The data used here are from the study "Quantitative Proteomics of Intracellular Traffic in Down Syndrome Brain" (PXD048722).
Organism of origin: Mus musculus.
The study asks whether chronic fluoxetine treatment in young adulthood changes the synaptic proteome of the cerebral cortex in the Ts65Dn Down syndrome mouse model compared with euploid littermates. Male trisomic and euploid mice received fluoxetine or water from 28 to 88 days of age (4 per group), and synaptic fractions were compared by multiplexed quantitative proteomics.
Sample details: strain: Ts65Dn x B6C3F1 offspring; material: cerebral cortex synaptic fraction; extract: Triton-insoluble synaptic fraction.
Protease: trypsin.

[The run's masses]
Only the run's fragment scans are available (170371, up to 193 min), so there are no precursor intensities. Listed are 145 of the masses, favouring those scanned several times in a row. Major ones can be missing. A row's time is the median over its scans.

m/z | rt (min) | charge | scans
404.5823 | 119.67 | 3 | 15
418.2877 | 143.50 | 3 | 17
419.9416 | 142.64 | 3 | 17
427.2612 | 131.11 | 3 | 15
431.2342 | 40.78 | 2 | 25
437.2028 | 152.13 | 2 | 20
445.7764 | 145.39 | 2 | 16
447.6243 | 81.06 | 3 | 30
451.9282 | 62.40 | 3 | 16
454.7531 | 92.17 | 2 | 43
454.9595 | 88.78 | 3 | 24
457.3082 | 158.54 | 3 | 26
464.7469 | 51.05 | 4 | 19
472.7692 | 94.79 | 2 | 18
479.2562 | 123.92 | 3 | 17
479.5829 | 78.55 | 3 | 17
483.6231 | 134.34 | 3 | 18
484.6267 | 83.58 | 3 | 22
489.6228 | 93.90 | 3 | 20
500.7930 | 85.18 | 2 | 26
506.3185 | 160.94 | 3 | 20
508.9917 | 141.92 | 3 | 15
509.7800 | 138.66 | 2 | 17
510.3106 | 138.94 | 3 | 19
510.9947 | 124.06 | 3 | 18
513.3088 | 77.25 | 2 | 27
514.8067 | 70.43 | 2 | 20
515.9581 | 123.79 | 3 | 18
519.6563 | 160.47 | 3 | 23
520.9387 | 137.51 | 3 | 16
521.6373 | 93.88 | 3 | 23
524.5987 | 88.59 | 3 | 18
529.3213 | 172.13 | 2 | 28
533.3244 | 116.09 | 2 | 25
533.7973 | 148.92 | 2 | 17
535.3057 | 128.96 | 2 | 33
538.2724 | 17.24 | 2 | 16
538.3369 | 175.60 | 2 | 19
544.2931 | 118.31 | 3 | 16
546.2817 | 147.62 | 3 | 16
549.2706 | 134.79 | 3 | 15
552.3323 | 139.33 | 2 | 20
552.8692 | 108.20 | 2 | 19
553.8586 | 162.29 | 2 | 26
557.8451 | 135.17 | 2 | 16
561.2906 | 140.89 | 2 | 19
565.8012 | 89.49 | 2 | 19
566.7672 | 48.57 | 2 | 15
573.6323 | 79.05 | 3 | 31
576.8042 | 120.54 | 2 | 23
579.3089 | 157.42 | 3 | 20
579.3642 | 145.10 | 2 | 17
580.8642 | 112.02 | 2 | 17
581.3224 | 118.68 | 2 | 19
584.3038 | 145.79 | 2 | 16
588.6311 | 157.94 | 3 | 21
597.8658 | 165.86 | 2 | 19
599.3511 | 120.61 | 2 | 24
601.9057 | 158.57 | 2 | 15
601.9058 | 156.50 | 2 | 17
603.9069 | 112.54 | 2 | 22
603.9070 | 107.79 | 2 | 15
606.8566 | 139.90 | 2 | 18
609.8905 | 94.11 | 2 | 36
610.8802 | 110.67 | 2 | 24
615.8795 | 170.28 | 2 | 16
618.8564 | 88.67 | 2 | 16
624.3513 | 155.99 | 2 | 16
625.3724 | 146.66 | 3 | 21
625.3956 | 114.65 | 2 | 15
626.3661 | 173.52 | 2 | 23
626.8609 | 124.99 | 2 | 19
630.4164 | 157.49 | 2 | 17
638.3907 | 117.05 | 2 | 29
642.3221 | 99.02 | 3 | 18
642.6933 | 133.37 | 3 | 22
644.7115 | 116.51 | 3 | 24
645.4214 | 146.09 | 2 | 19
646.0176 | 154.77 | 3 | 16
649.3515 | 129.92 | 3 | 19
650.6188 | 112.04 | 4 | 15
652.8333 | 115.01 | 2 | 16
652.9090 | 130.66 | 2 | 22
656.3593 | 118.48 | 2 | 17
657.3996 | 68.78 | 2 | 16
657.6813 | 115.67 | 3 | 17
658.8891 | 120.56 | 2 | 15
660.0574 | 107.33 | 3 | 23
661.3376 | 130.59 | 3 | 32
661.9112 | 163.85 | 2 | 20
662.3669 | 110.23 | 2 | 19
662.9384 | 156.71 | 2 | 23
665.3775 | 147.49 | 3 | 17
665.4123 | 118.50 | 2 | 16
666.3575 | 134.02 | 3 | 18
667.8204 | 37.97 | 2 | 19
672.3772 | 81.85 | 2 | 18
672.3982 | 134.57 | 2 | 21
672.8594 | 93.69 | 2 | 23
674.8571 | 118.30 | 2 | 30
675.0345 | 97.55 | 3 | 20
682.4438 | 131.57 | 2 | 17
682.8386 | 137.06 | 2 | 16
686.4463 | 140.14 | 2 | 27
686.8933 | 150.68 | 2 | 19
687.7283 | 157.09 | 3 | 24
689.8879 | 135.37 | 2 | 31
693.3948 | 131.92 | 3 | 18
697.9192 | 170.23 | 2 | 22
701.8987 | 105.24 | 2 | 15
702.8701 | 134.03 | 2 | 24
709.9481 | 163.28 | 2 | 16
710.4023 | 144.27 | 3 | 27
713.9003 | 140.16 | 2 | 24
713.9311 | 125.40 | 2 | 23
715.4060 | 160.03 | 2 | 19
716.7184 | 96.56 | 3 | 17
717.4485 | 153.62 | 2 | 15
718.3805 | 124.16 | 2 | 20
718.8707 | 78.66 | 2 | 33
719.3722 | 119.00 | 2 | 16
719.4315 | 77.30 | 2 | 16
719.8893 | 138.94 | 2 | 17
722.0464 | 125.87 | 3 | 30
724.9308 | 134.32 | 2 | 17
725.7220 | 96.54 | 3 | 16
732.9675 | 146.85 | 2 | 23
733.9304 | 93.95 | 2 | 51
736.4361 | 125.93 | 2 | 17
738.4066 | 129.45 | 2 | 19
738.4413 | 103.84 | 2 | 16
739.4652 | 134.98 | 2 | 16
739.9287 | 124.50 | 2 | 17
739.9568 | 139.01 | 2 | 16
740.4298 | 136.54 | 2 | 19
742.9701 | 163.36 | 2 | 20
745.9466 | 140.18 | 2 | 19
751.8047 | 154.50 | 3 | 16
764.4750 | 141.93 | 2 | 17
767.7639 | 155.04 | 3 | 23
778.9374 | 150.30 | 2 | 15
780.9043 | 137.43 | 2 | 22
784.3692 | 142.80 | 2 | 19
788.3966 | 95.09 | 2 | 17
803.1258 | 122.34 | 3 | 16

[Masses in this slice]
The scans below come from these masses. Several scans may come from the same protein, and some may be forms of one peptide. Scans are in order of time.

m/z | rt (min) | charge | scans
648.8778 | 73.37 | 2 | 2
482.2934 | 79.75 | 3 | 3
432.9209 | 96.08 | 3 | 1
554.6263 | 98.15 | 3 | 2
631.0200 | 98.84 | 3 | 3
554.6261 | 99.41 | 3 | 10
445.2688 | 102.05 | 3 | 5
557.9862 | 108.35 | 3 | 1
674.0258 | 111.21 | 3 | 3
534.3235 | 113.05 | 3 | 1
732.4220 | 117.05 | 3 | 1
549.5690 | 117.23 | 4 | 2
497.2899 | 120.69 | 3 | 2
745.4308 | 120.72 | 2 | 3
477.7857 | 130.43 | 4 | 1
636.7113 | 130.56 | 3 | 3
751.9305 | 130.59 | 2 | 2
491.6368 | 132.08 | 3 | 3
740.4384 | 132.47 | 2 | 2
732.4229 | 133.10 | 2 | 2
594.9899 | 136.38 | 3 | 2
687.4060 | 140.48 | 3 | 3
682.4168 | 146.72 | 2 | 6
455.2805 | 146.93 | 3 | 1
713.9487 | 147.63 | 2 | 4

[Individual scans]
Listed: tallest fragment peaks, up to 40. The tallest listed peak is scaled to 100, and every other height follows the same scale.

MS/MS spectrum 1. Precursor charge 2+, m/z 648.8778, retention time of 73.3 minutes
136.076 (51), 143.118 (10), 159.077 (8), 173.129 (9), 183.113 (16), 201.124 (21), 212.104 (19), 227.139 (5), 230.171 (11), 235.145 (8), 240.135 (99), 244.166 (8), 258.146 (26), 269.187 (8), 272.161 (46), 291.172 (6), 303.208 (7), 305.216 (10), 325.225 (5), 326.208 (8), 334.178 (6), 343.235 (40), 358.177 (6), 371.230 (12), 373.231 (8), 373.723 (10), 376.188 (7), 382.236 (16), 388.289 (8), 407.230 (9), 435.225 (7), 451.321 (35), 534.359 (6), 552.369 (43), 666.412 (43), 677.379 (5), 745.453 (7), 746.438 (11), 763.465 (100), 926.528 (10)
Proposed sequence: VTGLYPNTK[TMTpro]
How sure: 0.99
Source protein: Contactin-2 (Cntn2, Q61330)
Peak annotations:
136.08	imm Y
159.08	int. TG
173.13	a2
183.11	b2-H2O
201.12	b2
212.10	int. PN
240.14	b3-H2O
258.15	b3
272.16	int. TGL
305.22	tag ion
334.18	int. GLY
343.24	a4
371.23	b4
373.23	y4-H2O^2
373.72	y4-NH3^2
382.24	y4^2
435.23	int. TGLY
451.32	y1
534.36	y2-H2O
552.37	y2
666.41	y3
745.45	y4-H2O
746.44	y4-NH3
763.47	y4
926.53	y5

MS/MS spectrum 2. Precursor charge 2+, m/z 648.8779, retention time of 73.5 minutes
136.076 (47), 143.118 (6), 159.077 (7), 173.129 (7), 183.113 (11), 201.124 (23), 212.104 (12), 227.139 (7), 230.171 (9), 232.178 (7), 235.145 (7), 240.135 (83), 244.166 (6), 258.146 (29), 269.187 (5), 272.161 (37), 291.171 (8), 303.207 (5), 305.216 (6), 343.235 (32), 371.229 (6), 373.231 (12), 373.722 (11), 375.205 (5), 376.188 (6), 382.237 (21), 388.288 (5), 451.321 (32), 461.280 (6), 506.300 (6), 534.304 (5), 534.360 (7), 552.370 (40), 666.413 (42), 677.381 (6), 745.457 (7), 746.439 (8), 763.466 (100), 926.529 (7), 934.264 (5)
Same precursor as scan 1 and at about the same time. Recurring here: that scan's b3, b4, y1, y2, y3, y4, y4^2 and y5.
Proposed sequence: VTGLYPNTK[TMTpro]
How sure: 0.99
Source protein: Contactin-2 (Cntn2, Q61330)
Peak annotations:
136.08	imm Y
159.08	int. TG
173.13	a2
183.11	b2-H2O
201.12	b2
212.10	int. PN
240.14	b3-H2O
258.15	b3
272.16	int. TGL
305.22	tag ion
343.24	a4
371.23	b4
373.23	y4-H2O^2
373.72	y4-NH3^2
382.24	y4^2
451.32	y1
534.36	y2-H2O
552.37	y2
666.41	y3
745.46	y4-H2O
746.44	y4-NH3
763.47	y4
926.53	y5

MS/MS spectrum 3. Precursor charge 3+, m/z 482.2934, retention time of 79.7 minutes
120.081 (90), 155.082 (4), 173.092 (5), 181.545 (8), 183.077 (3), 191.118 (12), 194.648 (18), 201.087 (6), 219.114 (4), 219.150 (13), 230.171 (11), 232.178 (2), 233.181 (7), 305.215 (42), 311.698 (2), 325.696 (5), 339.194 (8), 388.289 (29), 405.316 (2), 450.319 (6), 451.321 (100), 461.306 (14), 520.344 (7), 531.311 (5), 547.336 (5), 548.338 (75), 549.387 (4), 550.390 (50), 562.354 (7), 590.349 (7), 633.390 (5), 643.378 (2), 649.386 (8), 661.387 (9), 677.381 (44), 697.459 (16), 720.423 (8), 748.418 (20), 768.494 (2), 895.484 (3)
Proposed sequence: DK[TMTpro]EAFVK[TMTpro]
How sure: 0.98
Source protein: NADP-dependent malic enzyme, mitochondrial (Me3, Q8BMF3)
Peak annotations:
120.08	imm F
173.09	int. EA-CO
183.08	int. EA-H2O
191.12	int. AF-CO
201.09	int. EA
219.11	int. AF
305.22	tag ion
339.19	b3^2
451.32	y1
520.34	a2
531.31	b2-NH3
548.34	b2
550.39	y2
562.35	int. K[TMTpro]E
633.39	int. K[TMTpro]EA
649.39	a3
677.38	b3
697.46	y3
720.42	a4
748.42	b4
768.49	y4
895.48	b5

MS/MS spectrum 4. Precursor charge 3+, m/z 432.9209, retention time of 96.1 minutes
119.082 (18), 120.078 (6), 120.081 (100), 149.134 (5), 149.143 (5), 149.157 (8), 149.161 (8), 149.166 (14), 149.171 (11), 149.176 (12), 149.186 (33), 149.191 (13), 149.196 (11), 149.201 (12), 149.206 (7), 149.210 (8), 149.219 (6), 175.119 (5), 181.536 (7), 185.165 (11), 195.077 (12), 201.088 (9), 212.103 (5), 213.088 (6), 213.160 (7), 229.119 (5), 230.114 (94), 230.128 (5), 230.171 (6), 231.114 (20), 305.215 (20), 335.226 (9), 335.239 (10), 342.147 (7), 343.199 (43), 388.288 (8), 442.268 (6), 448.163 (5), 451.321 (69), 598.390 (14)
Proposed sequence: TQLVEQFK[TMTpro]
How sure: 0.99
Source protein: SLIT-ROBO Rho GTPase-activating protein 3 (Srgap3, Q812A2)
Peak annotations:
120.08	imm F
185.17	int. LV-CO
212.10	b2-H2O
213.09	b2-NH3
213.16	int. LV
229.12	int. VE
230.11	b2
305.22	tag ion
343.20	b3
442.27	b4
451.32	y1
598.39	y2

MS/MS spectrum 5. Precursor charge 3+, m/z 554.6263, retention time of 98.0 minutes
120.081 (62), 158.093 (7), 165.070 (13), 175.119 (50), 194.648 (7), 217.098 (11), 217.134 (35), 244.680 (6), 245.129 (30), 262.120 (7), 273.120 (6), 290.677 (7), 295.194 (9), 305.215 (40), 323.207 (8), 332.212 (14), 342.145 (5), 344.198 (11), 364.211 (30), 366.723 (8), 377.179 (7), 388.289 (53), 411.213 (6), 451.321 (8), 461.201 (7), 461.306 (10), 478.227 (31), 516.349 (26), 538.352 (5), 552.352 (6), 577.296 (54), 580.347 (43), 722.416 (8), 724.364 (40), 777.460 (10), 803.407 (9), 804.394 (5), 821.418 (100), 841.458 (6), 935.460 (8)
Proposed sequence: M[Oxidation]K[TMTpro]FNPFVTSDR
How sure: 0.99
Source protein: Large ribosomal subunit protein uL24 (Rpl26, P61255)
Peak annotations:
120.08	imm F
158.09	y1-NH3
175.12	y1
217.13	int. PF-CO
245.13	int. PF
262.12	int. FN
273.12	y2-NH3
290.68	b2^2
305.22	tag ion
344.20	int. PFV
364.21	b3^2
377.18	y3
411.21	y7^2
461.20	y4-NH3
478.23	y4
516.35	b2-CH4SO
552.35	a2
577.30	y5
580.35	b2
724.36	y6
777.46	b4-CH4SO
803.41	y7-H2O
804.39	y7-NH3
821.42	y7
841.46	b4
935.46	y8

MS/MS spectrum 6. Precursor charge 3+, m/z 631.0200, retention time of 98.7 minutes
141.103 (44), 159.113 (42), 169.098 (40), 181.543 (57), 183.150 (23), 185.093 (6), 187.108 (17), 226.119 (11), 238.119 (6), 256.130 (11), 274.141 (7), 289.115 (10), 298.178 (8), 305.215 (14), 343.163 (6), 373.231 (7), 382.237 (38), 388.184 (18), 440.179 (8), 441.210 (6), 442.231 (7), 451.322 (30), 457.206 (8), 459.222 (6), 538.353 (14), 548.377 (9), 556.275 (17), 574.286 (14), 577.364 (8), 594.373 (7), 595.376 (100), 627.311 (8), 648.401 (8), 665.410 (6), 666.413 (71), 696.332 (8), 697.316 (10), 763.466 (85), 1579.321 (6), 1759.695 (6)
Proposed sequence: SVSSNVASVSPIPAGSK[TMTpro]
How sure: 0.99
Source protein: Cytoplasmic dynein 1 light intermediate chain 1 (Dync1li1, Q8R1Q8)
Peak annotations:
159.11	a2
169.10	b2-H2O
185.09	int. SP
187.11	b2
226.12	int. PAG
256.13	b3-H2O
274.14	b3
289.12	int. SSN
298.18	int. SPI
305.22	tag ion
343.16	b4-H2O
373.23	y5-H2O^2
382.24	y5^2
388.18	int. VSSN
451.32	y1
457.21	b5-H2O
538.35	y2
556.28	b6-H2O
574.29	b6
577.36	y3-H2O
595.38	y3
627.31	b7-H2O
648.40	y4-H2O
666.41	y4
763.47	y5

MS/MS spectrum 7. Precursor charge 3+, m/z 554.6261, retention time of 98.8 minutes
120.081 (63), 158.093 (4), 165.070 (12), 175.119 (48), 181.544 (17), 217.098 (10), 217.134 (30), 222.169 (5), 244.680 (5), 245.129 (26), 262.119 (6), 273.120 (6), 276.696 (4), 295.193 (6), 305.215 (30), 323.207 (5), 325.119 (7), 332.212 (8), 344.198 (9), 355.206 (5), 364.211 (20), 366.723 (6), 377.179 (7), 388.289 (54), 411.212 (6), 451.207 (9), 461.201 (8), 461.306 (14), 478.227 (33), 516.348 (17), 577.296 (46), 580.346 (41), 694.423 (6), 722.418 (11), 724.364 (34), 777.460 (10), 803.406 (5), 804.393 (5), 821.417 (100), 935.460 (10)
Same precursor as scan 5. The peaks in common include scan 5's y1, y3, y4, y5, y6, y7, y7^2 and y8.
Proposed sequence: M[Oxidation]K[TMTpro]FNPFVTSDR
How sure: 0.99
Source protein: Large ribosomal subunit protein uL24 (Rpl26, P61255)
Peak annotations:
120.08	imm F
158.09	y1-NH3
175.12	y1
217.13	int. PF-CO
245.13	int. PF
262.12	int. FN
273.12	y2-NH3
305.22	tag ion
344.20	int. PFV
355.21	b3-H2O^2
364.21	b3^2
377.18	y3
411.21	y7^2
461.20	y4-NH3
478.23	y4
516.35	b2-CH4SO
577.30	y5
580.35	b2
694.42	int. K[TMTpro]FN
724.36	y6
777.46	b4-CH4SO
803.41	y7-H2O
804.39	y7-NH3
821.42	y7
935.46	y8

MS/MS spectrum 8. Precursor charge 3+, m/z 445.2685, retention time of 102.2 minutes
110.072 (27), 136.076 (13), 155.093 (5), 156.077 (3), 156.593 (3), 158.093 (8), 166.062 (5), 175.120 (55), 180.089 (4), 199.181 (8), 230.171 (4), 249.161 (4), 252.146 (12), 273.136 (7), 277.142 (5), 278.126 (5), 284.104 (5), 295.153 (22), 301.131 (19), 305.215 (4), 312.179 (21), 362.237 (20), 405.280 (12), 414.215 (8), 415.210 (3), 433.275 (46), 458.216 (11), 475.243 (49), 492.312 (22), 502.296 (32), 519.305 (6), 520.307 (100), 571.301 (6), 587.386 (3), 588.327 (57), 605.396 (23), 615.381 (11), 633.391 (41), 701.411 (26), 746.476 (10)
Proposed sequence: [TMTpro]-GASLLLYHR
How sure: 0.99
Source protein: SLIT-ROBO Rho GTPase-activating protein 3 (Srgap3, Q812A2) (or a close relative)
Peak annotations:
110.07	imm H
136.08	imm Y
156.59	y2^2
158.09	y1-NH3
175.12	y1
273.14	int. YH-CO
295.15	y2-NH3
301.13	int. YH
305.22	tag ion
312.18	y2
362.24	b1
405.28	a2
414.22	int. LYH
433.28	b2
458.22	y3-NH3
475.24	y3
492.31	a3
502.30	b3-H2O
520.31	b3
571.30	y4-NH3
588.33	y4
605.40	a4
615.38	b4-H2O
633.39	b4
701.41	y5
746.48	b5

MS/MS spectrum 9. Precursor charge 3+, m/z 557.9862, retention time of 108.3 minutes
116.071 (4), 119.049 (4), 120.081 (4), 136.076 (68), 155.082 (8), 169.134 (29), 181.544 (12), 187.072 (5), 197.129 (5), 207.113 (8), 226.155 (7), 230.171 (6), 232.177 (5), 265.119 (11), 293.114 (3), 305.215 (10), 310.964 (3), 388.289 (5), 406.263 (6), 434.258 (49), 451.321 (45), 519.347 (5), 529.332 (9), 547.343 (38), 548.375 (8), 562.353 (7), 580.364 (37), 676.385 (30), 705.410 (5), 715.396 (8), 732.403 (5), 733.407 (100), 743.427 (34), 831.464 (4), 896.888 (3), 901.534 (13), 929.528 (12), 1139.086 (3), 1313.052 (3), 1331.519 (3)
Proposed sequence: [TMTpro]-ELEGPVYEK[TMTpro]
How sure: 0.99
Source protein: SLIT-ROBO Rho GTPase-activating protein 3 (Srgap3, Q812A2)
Peak annotations:
136.08	imm Y
155.08	int. GP
169.13	int. PV-CO
187.07	int. EG
197.13	int. PV
265.12	int. YE-CO
293.11	int. YE
305.22	tag ion
406.26	a1
434.26	b1
451.32	y1
519.35	a2
529.33	b2-H2O
547.34	b2
562.35	y2-H2O
580.36	y2
676.39	b3
705.41	a4
715.40	b4-H2O
733.41	b4
743.43	y3
901.53	a6
929.53	b6

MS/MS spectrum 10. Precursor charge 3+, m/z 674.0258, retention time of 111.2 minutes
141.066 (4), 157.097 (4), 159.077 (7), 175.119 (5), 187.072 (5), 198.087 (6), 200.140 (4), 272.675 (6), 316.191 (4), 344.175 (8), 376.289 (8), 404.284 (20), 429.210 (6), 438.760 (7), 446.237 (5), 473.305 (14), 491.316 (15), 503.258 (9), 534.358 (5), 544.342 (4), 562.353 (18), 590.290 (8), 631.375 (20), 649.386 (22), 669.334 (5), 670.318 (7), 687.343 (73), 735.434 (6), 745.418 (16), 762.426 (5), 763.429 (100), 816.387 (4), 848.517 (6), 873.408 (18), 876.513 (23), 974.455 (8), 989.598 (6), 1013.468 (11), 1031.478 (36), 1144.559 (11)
Proposed sequence: [TMTpro]-VSASNILGTGEPSGPSSR
How sure: 0.99
Source protein: Contactin-2 (Cntn2, Q61330)
Peak annotations:
141.07	int. SA-H2O
159.08	int. SA
175.12	y1
187.07	int. GE
344.18	y7^2
376.29	a1
404.28	b1
429.21	y4-NH3
446.24	y4
473.31	b2-H2O
491.32	b2
503.26	y5
534.36	a3
544.34	b3-H2O
562.35	b3
590.29	y6
631.38	b4-H2O
649.39	b4
669.33	y7-H2O
670.32	y7-NH3
687.34	y7
735.43	a5
745.42	b5-H2O
763.43	b5
816.39	y8
848.52	a6
873.41	y9
876.51	b6
974.46	y10
989.60	b7
1013.47	y11-H2O
1031.48	y11
1144.56	y12

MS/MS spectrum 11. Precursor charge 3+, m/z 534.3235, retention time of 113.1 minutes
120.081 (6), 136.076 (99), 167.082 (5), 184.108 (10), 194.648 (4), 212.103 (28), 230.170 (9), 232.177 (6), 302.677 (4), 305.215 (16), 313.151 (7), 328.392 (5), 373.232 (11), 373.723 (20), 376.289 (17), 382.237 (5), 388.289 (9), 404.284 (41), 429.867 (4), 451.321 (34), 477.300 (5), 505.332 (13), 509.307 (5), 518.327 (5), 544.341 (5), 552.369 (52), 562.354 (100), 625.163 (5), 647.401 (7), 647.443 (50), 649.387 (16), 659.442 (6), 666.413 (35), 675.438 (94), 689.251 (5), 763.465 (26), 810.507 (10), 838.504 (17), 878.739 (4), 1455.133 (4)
Compared with scan 2, the neutral mass is about 304.21 Da heavier. Recurring here: that scan's y1, y2, y3, y4 and y4^2. Moved by the same mass: that scan's b2 to 505.33, b3 to 562.35, b4 to 675.44.
Proposed sequence: [TMTpro]-VTGLYPNTK[TMTpro]
How sure: 0.99
Source protein: Contactin-2 (Cntn2, Q61330)
Peak annotations:
136.08	imm Y
184.11	int. PN-CO
212.10	int. PN
305.22	tag ion
313.15	int. PNT
373.23	y4-H2O^2
373.72	y4-NH3^2
376.29	a1
382.24	y4^2
404.28	b1
451.32	y1
505.33	b2
544.34	b3-H2O
552.37	y2
562.35	b3
647.44	a4
649.39	y3-NH3
666.41	y3
675.44	b4
763.47	y4
810.51	a5
838.50	b5

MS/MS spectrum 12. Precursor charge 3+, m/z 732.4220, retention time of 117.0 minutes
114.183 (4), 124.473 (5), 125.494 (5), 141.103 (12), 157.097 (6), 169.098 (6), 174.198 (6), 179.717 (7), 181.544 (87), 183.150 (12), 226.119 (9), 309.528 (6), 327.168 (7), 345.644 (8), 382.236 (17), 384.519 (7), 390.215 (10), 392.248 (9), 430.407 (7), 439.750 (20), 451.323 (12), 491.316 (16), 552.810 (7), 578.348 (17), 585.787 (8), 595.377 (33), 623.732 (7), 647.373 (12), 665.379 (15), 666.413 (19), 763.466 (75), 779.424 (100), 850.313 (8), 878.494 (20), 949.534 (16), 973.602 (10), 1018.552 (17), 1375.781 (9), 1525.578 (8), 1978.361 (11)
Relative to scan 6, this peptide measures about 304.21 Da heavier. Recurring here: scan 6's y1, y3, y4, y5 and y5^2. Moved by the same mass: scan 6's b2 to 491.32, b3 to 578.35, b6 to 878.49.
Proposed sequence: [TMTpro]-SVSSNVASVSPIPAGSK[TMTpro]
How sure: 0.99
Source protein: Cytoplasmic dynein 1 light intermediate chain 1 (Dync1li1, Q8R1Q8)
Peak annotations:
141.10	int. PA-CO
169.10	int. PA
226.12	int. PAG
382.24	y5^2
392.25	b1
451.32	y1
491.32	b2
578.35	b3
595.38	y3
647.37	b4-H2O
665.38	b4
666.41	y4
763.47	y5
779.42	b5
878.49	b6
949.53	b7
973.60	y7
1018.55	b8-H2O

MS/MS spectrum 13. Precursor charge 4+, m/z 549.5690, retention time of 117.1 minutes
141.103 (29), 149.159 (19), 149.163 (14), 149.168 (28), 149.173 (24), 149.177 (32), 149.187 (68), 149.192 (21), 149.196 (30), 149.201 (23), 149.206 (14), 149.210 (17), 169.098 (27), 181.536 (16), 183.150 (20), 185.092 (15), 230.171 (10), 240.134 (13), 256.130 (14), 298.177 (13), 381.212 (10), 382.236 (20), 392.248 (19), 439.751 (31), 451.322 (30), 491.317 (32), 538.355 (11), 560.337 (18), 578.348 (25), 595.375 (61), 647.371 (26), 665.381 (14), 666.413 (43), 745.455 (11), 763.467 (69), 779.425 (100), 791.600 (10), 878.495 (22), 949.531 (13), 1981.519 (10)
The same neutral mass as scan 12, at another charge and at about the same time. The peaks in common include that scan's b5, b6, b7, y1, y3, y4, y5 and y5^2.
Proposed sequence: [TMTpro]-SVSSNVASVSPIPAGSK[TMTpro]
How sure: 0.99
Source protein: Cytoplasmic dynein 1 light intermediate chain 1 (Dync1li1, Q8R1Q8)
Peak annotations:
141.10	int. PA-CO
169.10	int. PA
185.09	int. SP
298.18	int. SPI
382.24	y5^2
392.25	b1
451.32	y1
491.32	b2
538.36	y2
560.34	b3-H2O
578.35	b3
595.38	y3
647.37	b4-H2O
665.38	b4
666.41	y4
745.46	y5-H2O
763.47	y5
779.43	b5
878.50	b6
949.53	b7

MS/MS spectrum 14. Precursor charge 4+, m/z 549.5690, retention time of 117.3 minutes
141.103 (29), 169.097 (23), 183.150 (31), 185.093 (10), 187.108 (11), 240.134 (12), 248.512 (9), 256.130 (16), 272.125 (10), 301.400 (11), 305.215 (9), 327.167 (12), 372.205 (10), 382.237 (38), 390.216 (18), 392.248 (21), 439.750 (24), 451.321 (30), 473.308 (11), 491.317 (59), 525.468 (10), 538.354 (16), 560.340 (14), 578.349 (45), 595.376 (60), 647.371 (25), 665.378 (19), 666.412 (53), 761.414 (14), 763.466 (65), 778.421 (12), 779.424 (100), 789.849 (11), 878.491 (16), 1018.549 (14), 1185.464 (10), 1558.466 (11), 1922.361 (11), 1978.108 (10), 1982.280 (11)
Same precursor as scan 13 and at about the same time. Shared peaks include that scan's b5, b6, y1, y2, y3, y4, y5 and y5^2.
Proposed sequence: [TMTpro]-SVSSNVASVSPIPAGSK[TMTpro]
How sure: 0.99
Source protein: Cytoplasmic dynein 1 light intermediate chain 1 (Dync1li1, Q8R1Q8)
Peak annotations:
141.10	int. PA-CO
169.10	int. PA
185.09	int. SP
187.11	int. VS
305.22	tag ion
382.24	y5^2
392.25	b1
451.32	y1
473.31	b2-H2O
491.32	b2
538.35	y2
560.34	b3-H2O
578.35	b3
595.38	y3
647.37	b4-H2O
665.38	b4
666.41	y4
761.41	b5-H2O
763.47	y5
779.42	b5
878.49	b6
1018.55	b8-H2O

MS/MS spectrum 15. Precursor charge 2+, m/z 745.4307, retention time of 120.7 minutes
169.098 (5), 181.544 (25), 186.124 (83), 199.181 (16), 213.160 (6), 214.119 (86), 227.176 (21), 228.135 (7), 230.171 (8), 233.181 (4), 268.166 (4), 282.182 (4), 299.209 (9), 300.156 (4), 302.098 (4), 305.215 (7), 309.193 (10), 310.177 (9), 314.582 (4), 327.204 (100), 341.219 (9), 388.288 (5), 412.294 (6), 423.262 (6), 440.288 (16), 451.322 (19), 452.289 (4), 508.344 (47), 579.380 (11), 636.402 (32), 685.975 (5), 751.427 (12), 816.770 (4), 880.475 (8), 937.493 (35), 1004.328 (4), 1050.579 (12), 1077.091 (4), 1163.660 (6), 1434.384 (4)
Proposed sequence: NVLLLGEDGAGK[TMTpro]
How sure: 0.99
Source protein: Cytoplasmic dynein 1 light intermediate chain 1 (Dync1li1, Q8R1Q8)
Peak annotations:
186.12	a2
199.18	int. LL-CO
213.16	int. VL
214.12	b2
227.18	int. LL
299.21	a3
300.16	int. LGE
302.10	int. GED
305.22	tag ion
309.19	b3-H2O
310.18	b3-NH3
327.20	b3
412.29	a4
423.26	b4-NH3
440.29	b4
451.32	y1
508.34	y2
579.38	y3
636.40	y4
751.43	y5
880.48	y6
937.49	y7
1050.58	y8
1163.66	y9

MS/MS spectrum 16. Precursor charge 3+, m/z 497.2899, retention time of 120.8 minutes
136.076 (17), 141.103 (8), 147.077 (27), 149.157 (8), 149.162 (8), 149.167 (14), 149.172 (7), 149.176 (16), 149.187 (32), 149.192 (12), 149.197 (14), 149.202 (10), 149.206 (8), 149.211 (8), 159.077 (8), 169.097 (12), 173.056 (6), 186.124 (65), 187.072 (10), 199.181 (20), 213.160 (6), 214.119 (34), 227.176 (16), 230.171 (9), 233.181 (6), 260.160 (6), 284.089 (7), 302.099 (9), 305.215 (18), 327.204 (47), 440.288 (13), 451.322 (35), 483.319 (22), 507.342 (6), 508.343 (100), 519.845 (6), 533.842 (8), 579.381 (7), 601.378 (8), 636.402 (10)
The same neutral mass as scan 15, in a different charge state and at about the same time. Recurring here: scan 15's b2, b3, b4, y1, y2, y3 and y4.
Proposed sequence: NVLLLGEDGAGK[TMTpro]
How sure: 0.99
Source protein: Cytoplasmic dynein 1 light intermediate chain 1 (Dync1li1, Q8R1Q8)
Peak annotations:
159.08	int. GE-CO
173.06	int. DG
186.12	a2
187.07	int. GE
199.18	int. LL-CO
213.16	int. VL
214.12	b2
227.18	int. LL
284.09	int. GED-H2O
302.10	int. GED
305.22	tag ion
327.20	b3
440.29	b4
451.32	y1
508.34	y2
579.38	y3
636.40	y4

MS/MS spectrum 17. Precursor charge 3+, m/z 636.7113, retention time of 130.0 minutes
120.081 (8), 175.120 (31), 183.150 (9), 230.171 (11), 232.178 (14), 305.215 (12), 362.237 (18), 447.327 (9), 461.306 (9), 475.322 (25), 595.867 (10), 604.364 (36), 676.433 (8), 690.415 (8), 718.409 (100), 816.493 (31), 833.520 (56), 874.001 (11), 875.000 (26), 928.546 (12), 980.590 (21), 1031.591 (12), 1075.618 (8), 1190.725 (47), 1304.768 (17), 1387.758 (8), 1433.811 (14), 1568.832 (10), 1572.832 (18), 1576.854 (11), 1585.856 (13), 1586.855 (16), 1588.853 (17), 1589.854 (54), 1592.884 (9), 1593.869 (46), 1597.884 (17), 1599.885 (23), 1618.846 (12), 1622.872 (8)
Proposed sequence: [TMTpro]-GLENPLFPK[TMTpro]ER
How sure: 0.99
Source protein: SLIT-ROBO Rho GTPase-activating protein 3 (Srgap3, Q812A2) (or a close relative)
Peak annotations:
120.08	imm F
175.12	y1
305.22	tag ion
362.24	b1
447.33	a2
475.32	b2
595.87	y7^2
604.36	b3
690.42	a4
718.41	b4
816.49	y4-NH3
833.52	y4
928.55	b6
980.59	y5
1075.62	b7
1190.73	y7
1304.77	y8
1433.81	y9

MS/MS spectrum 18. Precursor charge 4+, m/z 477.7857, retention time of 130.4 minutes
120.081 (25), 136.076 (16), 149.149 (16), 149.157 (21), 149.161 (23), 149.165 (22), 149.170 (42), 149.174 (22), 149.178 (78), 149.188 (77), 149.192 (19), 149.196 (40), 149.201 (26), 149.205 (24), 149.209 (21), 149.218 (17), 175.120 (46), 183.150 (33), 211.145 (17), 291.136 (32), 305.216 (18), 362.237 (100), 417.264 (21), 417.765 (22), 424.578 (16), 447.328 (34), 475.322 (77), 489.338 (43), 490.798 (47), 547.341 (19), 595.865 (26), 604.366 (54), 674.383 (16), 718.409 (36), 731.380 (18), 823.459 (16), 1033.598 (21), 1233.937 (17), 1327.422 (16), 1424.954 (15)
The same neutral mass as scan 17, in a different charge state and at about the same time. Shared peaks include scan 17's b1, b2, b3, b4, y1 and y7^2.
Proposed sequence: [TMTpro]-GLENPLFPK[TMTpro]ER
How sure: 0.99
Source protein: SLIT-ROBO Rho GTPase-activating protein 3 (Srgap3, Q812A2) (or a close relative)
Peak annotations:
120.08	imm F
175.12	y1
305.22	tag ion
362.24	b1
417.26	y4^2
417.77	y4^2+i
447.33	a2
475.32	b2
490.80	y5^2
547.34	y6^2
595.87	y7^2
604.37	b3
718.41	b4

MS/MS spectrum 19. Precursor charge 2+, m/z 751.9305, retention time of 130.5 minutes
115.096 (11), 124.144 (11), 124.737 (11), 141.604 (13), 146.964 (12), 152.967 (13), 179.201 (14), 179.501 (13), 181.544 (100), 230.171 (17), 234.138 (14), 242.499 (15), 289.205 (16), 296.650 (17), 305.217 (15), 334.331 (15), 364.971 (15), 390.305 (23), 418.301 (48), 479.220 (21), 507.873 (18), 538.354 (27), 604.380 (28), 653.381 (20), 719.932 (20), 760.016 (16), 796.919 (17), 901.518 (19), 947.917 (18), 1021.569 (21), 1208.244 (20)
Proposed sequence: [TMTpro]-IWM[Oxidation]VDSK[TMTpro]
How sure: 0.99
Source protein: NADP-dependent malic enzyme, mitochondrial (Me3, Q8BMF3)
Peak annotations:
305.22	tag ion
390.31	a1
418.30	b1
538.35	y2
604.38	b2
653.38	y3
719.93	p-CH4SO^2
1021.57	y6-CH4SO

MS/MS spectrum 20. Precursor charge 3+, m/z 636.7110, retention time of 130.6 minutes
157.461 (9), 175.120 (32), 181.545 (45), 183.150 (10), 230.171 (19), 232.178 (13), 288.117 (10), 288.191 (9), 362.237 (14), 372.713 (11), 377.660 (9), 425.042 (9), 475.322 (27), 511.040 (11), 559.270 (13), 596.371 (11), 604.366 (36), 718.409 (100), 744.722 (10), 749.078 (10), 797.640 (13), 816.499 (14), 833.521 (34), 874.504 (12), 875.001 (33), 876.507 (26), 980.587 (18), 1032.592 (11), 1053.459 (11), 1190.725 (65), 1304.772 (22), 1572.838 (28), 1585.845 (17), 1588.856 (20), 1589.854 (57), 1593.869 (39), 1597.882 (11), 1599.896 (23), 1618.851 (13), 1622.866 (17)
The same precursor as scan 17. The peaks in common include scan 17's b2, b3, b4, y1, y4, y5, y7 and y8.
Proposed sequence: [TMTpro]-GLENPLFPK[TMTpro]ER
How sure: 0.99
Source protein: SLIT-ROBO Rho GTPase-activating protein 3 (Srgap3, Q812A2) (or a close relative)
Peak annotations:
175.12	y1
362.24	b1
475.32	b2
604.37	b3
718.41	b4
816.50	y4-NH3
833.52	y4
980.59	y5
1190.73	y7
1304.77	y8

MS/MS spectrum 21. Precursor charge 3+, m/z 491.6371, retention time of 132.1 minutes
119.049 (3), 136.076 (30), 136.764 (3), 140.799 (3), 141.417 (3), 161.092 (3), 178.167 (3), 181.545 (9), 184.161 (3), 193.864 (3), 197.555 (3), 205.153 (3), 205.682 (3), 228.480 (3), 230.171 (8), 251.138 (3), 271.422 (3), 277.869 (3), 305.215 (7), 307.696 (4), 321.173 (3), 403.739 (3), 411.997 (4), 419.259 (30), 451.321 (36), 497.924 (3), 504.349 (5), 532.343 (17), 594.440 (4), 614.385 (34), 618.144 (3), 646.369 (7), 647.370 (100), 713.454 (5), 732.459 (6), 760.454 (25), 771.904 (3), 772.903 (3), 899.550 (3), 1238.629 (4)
Proposed sequence: [TMTpro]-NIDLVYK[TMTpro]
How sure: 0.99
Source protein: Cytoplasmic dynein 1 light intermediate chain 1 (Dync1li1, Q8R1Q8)
Peak annotations:
136.08	imm Y
305.22	tag ion
307.70	y2^2
419.26	b1
451.32	y1
504.35	a2
532.34	b2
614.39	y2
647.37	b3
713.45	y3
732.46	a4
760.45	b4

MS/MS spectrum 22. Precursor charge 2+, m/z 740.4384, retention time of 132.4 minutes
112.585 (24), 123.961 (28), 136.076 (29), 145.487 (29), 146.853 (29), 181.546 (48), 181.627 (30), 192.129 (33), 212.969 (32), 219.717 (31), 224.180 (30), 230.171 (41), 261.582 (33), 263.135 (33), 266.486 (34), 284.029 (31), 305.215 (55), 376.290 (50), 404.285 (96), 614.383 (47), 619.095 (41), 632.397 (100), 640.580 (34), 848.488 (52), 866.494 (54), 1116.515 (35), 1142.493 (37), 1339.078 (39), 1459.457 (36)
Proposed sequence: [TMTpro]-VLDYAYK[TMTpro]
How sure: 0.85
Lower-ranked matches: none of these, 0.15
Source protein: NADP-dependent malic enzyme, mitochondrial (Me3, Q8BMF3)
Peak annotations:
136.08	imm Y
305.22	tag ion
376.29	a1
404.29	b1
614.38	y2
632.40	b3
848.49	y4
866.49	b5

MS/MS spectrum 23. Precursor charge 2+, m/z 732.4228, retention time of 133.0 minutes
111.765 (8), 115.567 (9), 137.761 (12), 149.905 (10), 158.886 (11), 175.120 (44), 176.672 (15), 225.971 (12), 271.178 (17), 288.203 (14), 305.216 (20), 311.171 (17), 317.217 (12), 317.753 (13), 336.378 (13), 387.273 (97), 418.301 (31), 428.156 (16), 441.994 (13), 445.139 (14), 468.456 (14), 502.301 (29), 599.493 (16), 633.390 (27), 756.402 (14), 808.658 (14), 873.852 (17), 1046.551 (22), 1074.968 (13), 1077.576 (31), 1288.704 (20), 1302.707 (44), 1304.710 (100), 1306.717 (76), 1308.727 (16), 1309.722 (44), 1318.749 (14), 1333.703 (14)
Proposed sequence: [TMTpro]-LSQISEDVIR
How sure: 0.99
Source protein: SLIT-ROBO Rho GTPase-activating protein 3 (Srgap3, Q812A2)
Peak annotations:
175.12	y1
271.18	y2-NH3
288.20	y2
305.22	tag ion
387.27	y3
418.30	b1
502.30	y4
633.39	b3
1046.55	y9
1077.58	b7

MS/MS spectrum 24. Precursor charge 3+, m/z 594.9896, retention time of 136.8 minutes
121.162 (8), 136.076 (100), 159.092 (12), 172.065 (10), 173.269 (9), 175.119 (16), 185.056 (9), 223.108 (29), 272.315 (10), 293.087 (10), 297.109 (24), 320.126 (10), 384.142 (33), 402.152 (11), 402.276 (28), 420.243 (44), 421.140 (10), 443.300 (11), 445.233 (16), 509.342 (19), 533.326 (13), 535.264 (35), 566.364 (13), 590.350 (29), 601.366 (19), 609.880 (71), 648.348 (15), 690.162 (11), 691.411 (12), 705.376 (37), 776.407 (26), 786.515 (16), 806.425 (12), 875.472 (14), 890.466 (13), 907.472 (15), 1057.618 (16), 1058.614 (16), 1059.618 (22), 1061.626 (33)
Proposed sequence: [TMTpro]-DIGDTTVQLSWSR picked at isotope +1
How sure: 0.90
Source protein: Contactin-2 (Cntn2, Q61330)
Peak annotations:
159.09	imm W
175.12	y1
420.24	b1
533.33	b2
535.26	y4
590.35	b3
648.35	y5
705.38	b4
776.41	y6
806.43	b5
875.47	y7
907.47	b6

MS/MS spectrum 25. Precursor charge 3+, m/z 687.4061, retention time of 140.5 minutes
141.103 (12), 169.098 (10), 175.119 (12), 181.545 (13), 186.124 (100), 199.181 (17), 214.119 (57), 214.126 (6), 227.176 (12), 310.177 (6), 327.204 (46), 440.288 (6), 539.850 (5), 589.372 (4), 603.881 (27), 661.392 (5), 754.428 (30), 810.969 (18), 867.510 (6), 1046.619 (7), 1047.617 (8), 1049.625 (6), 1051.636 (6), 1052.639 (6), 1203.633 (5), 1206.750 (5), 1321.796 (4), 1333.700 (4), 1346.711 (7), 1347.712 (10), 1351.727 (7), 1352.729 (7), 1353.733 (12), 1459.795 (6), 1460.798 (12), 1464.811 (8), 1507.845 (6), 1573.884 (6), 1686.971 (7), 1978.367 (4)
Relative to scan 16, this peptide measures about 570.35 Da heavier. Shared peaks include that scan's b2, b3 and b4. Moved by the same mass: scan 16's y4 to 1206.75 (y9 here).
Proposed sequence: NVLLLGEDGAGK[TMTpro]TSLIR
How sure: 0.99
Source protein: Cytoplasmic dynein 1 light intermediate chain 1 (Dync1li1, Q8R1Q8)
Peak annotations:
175.12	y1
186.12	a2
199.18	int. LL-CO
214.12	b2
227.18	int. LL
310.18	b3-NH3
327.20	b3
440.29	b4
539.85	y7^2
589.37	y5
603.88	y9^2
661.39	y10^2
754.43	y12^2
810.97	y13^2
867.51	y14^2
1206.75	y9
1507.85	y12

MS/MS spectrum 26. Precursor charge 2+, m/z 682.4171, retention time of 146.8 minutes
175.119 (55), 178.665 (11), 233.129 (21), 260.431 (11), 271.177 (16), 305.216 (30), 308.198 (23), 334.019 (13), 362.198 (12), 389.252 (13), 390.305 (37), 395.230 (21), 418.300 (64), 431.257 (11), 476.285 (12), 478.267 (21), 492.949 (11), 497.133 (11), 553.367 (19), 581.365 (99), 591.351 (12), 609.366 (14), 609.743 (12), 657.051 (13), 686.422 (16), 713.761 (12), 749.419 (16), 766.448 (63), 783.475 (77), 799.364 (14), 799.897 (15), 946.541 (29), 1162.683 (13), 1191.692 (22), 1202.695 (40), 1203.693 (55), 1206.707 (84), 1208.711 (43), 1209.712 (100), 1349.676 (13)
Proposed sequence: [TMTpro]-LYPPLSTIR
How sure: 0.99
Source protein: NADP-dependent malic enzyme, mitochondrial (Me3, Q8BMF3)
Peak annotations:
175.12	y1
271.18	y2-NH3
305.22	tag ion
308.20	int. PPL
389.25	y3
390.31	a1
395.23	int. PPLS
418.30	b1
476.29	y4
553.37	a2
581.37	b2
609.37	int. PPLSTI
686.42	y6
766.45	y7-NH3
783.48	y7
946.54	y8

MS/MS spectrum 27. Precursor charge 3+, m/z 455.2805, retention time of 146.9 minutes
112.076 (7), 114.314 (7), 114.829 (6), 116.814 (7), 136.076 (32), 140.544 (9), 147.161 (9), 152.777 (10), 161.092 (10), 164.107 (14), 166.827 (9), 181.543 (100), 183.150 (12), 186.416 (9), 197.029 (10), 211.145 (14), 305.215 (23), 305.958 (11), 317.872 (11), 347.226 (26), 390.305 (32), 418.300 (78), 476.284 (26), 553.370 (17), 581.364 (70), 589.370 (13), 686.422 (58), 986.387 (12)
The same neutral mass as scan 26, at another charge and at about the same time. Shared peaks include that scan's b1, b2, y4 and y6.
Proposed sequence: [TMTpro]-LYPPLSTIR
How sure: 0.99
Source protein: NADP-dependent malic enzyme, mitochondrial (Me3, Q8BMF3)
Peak annotations:
136.08	imm Y
183.15	int. PL-CO
211.15	int. PL
305.22	tag ion
390.31	a1
418.30	b1
476.28	y4
553.37	a2
581.36	b2
589.37	y5
686.42	y6

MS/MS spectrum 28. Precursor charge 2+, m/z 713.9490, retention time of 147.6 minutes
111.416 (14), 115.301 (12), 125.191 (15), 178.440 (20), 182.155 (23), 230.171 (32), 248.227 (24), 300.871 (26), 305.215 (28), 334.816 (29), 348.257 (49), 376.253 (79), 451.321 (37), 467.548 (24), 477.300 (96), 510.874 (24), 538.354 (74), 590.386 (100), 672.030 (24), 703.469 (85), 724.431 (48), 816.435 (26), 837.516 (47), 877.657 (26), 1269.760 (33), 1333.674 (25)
Proposed sequence: [TMTpro]-ATILWSK[TMTpro]
How sure: 0.99
Source protein: Contactin-2 (Cntn2, Q61330)
Peak annotations:
305.22	tag ion
348.26	a1
376.25	b1
451.32	y1
477.30	b2
538.35	y2
590.39	b3
703.47	b4
724.43	y3
837.52	y4

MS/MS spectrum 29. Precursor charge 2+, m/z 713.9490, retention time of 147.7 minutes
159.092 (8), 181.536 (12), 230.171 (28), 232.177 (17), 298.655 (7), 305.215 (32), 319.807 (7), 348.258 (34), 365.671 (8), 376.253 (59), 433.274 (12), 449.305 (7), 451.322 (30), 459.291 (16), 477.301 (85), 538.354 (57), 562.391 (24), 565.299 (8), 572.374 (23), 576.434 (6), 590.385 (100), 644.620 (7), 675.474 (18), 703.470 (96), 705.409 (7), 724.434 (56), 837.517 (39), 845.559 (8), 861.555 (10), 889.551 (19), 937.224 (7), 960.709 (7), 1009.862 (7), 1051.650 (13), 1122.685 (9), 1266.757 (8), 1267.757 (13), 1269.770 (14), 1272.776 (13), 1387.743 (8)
The same precursor as scan 28 and at about the same time. The peaks in common include scan 28's b1, b2, b3, b4, y1, y2, y3 and y4.
Proposed sequence: [TMTpro]-ATILWSK[TMTpro]
How sure: 0.98
Source protein: Contactin-2 (Cntn2, Q61330)
Peak annotations:
159.09	imm W
305.22	tag ion
348.26	a1
376.25	b1
449.31	a2
451.32	y1
459.29	b2-H2O
477.30	b2
538.35	y2
562.39	a3
572.37	b3-H2O
590.39	b3
675.47	a4
703.47	b4
724.43	y3
837.52	y4
861.56	a5
889.55	b5
1051.65	y6

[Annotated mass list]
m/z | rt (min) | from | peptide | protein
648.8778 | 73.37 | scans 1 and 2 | VTGLYPNTK[TMTpro] | Cntn2
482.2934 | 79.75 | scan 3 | DK[TMTpro]EAFVK[TMTpro] | Me3
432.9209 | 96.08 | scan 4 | TQLVEQFK[TMTpro] | Srgap3
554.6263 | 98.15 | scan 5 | M[Oxidation]K[TMTpro]FNPFVTSDR | Rpl26
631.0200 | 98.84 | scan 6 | SVSSNVASVSPIPAGSK[TMTpro] | Dync1li1
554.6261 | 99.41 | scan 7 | M[Oxidation]K[TMTpro]FNPFVTSDR | Rpl26
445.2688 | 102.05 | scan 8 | [TMTpro]-GASLLLYHR | Srgap3 (or a close relative)
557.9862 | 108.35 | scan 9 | [TMTpro]-ELEGPVYEK[TMTpro] | Srgap3
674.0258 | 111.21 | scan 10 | [TMTpro]-VSASNILGTGEPSGPSSR | Cntn2
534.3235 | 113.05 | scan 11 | [TMTpro]-VTGLYPNTK[TMTpro] | Cntn2
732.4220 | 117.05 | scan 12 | [TMTpro]-SVSSNVASVSPIPAGSK[TMTpro] | Dync1li1
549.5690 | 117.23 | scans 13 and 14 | [TMTpro]-SVSSNVASVSPIPAGSK[TMTpro] | Dync1li1
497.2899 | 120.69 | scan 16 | NVLLLGEDGAGK[TMTpro] | Dync1li1
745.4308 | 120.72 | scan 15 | NVLLLGEDGAGK[TMTpro] | Dync1li1
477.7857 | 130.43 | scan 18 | [TMTpro]-GLENPLFPK[TMTpro]ER | Srgap3 (or a close relative)
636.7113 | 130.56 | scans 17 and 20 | [TMTpro]-GLENPLFPK[TMTpro]ER | Srgap3 (or a close relative)
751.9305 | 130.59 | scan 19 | [TMTpro]-IWM[Oxidation]VDSK[TMTpro] | Me3
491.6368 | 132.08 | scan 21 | [TMTpro]-NIDLVYK[TMTpro] | Dync1li1
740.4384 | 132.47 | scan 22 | [TMTpro]-VLDYAYK[TMTpro] | Me3
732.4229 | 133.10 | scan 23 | [TMTpro]-LSQISEDVIR | Srgap3
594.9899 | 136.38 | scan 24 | [TMTpro]-DIGDTTVQLSWSR picked at isotope +1 | Cntn2
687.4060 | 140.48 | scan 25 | NVLLLGEDGAGK[TMTpro]TSLIR | Dync1li1
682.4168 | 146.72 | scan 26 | [TMTpro]-LYPPLSTIR | Me3
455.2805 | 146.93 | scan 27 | [TMTpro]-LYPPLSTIR | Me3
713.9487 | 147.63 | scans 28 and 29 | [TMTpro]-ATILWSK[TMTpro] | Cntn2

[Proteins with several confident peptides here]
- Scans 1, 2, 10, 11, 24, 28 and 29: 4 peptides of Contactin-2 (Cntn2, Q61330). These scans cover residues 450-456, 620-632, 687-704 and 877-885 of its 1040 residues.
- Scans 3, 19, 22, 26 and 27: 4 peptides of NADP-dependent malic enzyme, mitochondrial (Me3, Q8BMF3). These scans cover residues 366-372, 534-542, 552-558 and 570-576 of its 604 residues.
- Scans 4, 8, 9, 17, 18, 20 and 23: 5 peptides of SLIT-ROBO Rho GTPase-activating protein 3 (Srgap3, Q812A2). These scans cover residues 26-33, 128-137, 586-596, 699-707 and 768-776 of its 1099 residues. 2 of the peptides could also come from a close relative.
- Scans 6, 12, 13, 14, 15, 16, 21 and 25: 4 peptides of Cytoplasmic dynein 1 light intermediate chain 1 (Dync1li1, Q8R1Q8). These scans cover residues 69-85, 292-298 and 412-428 of its 523 residues.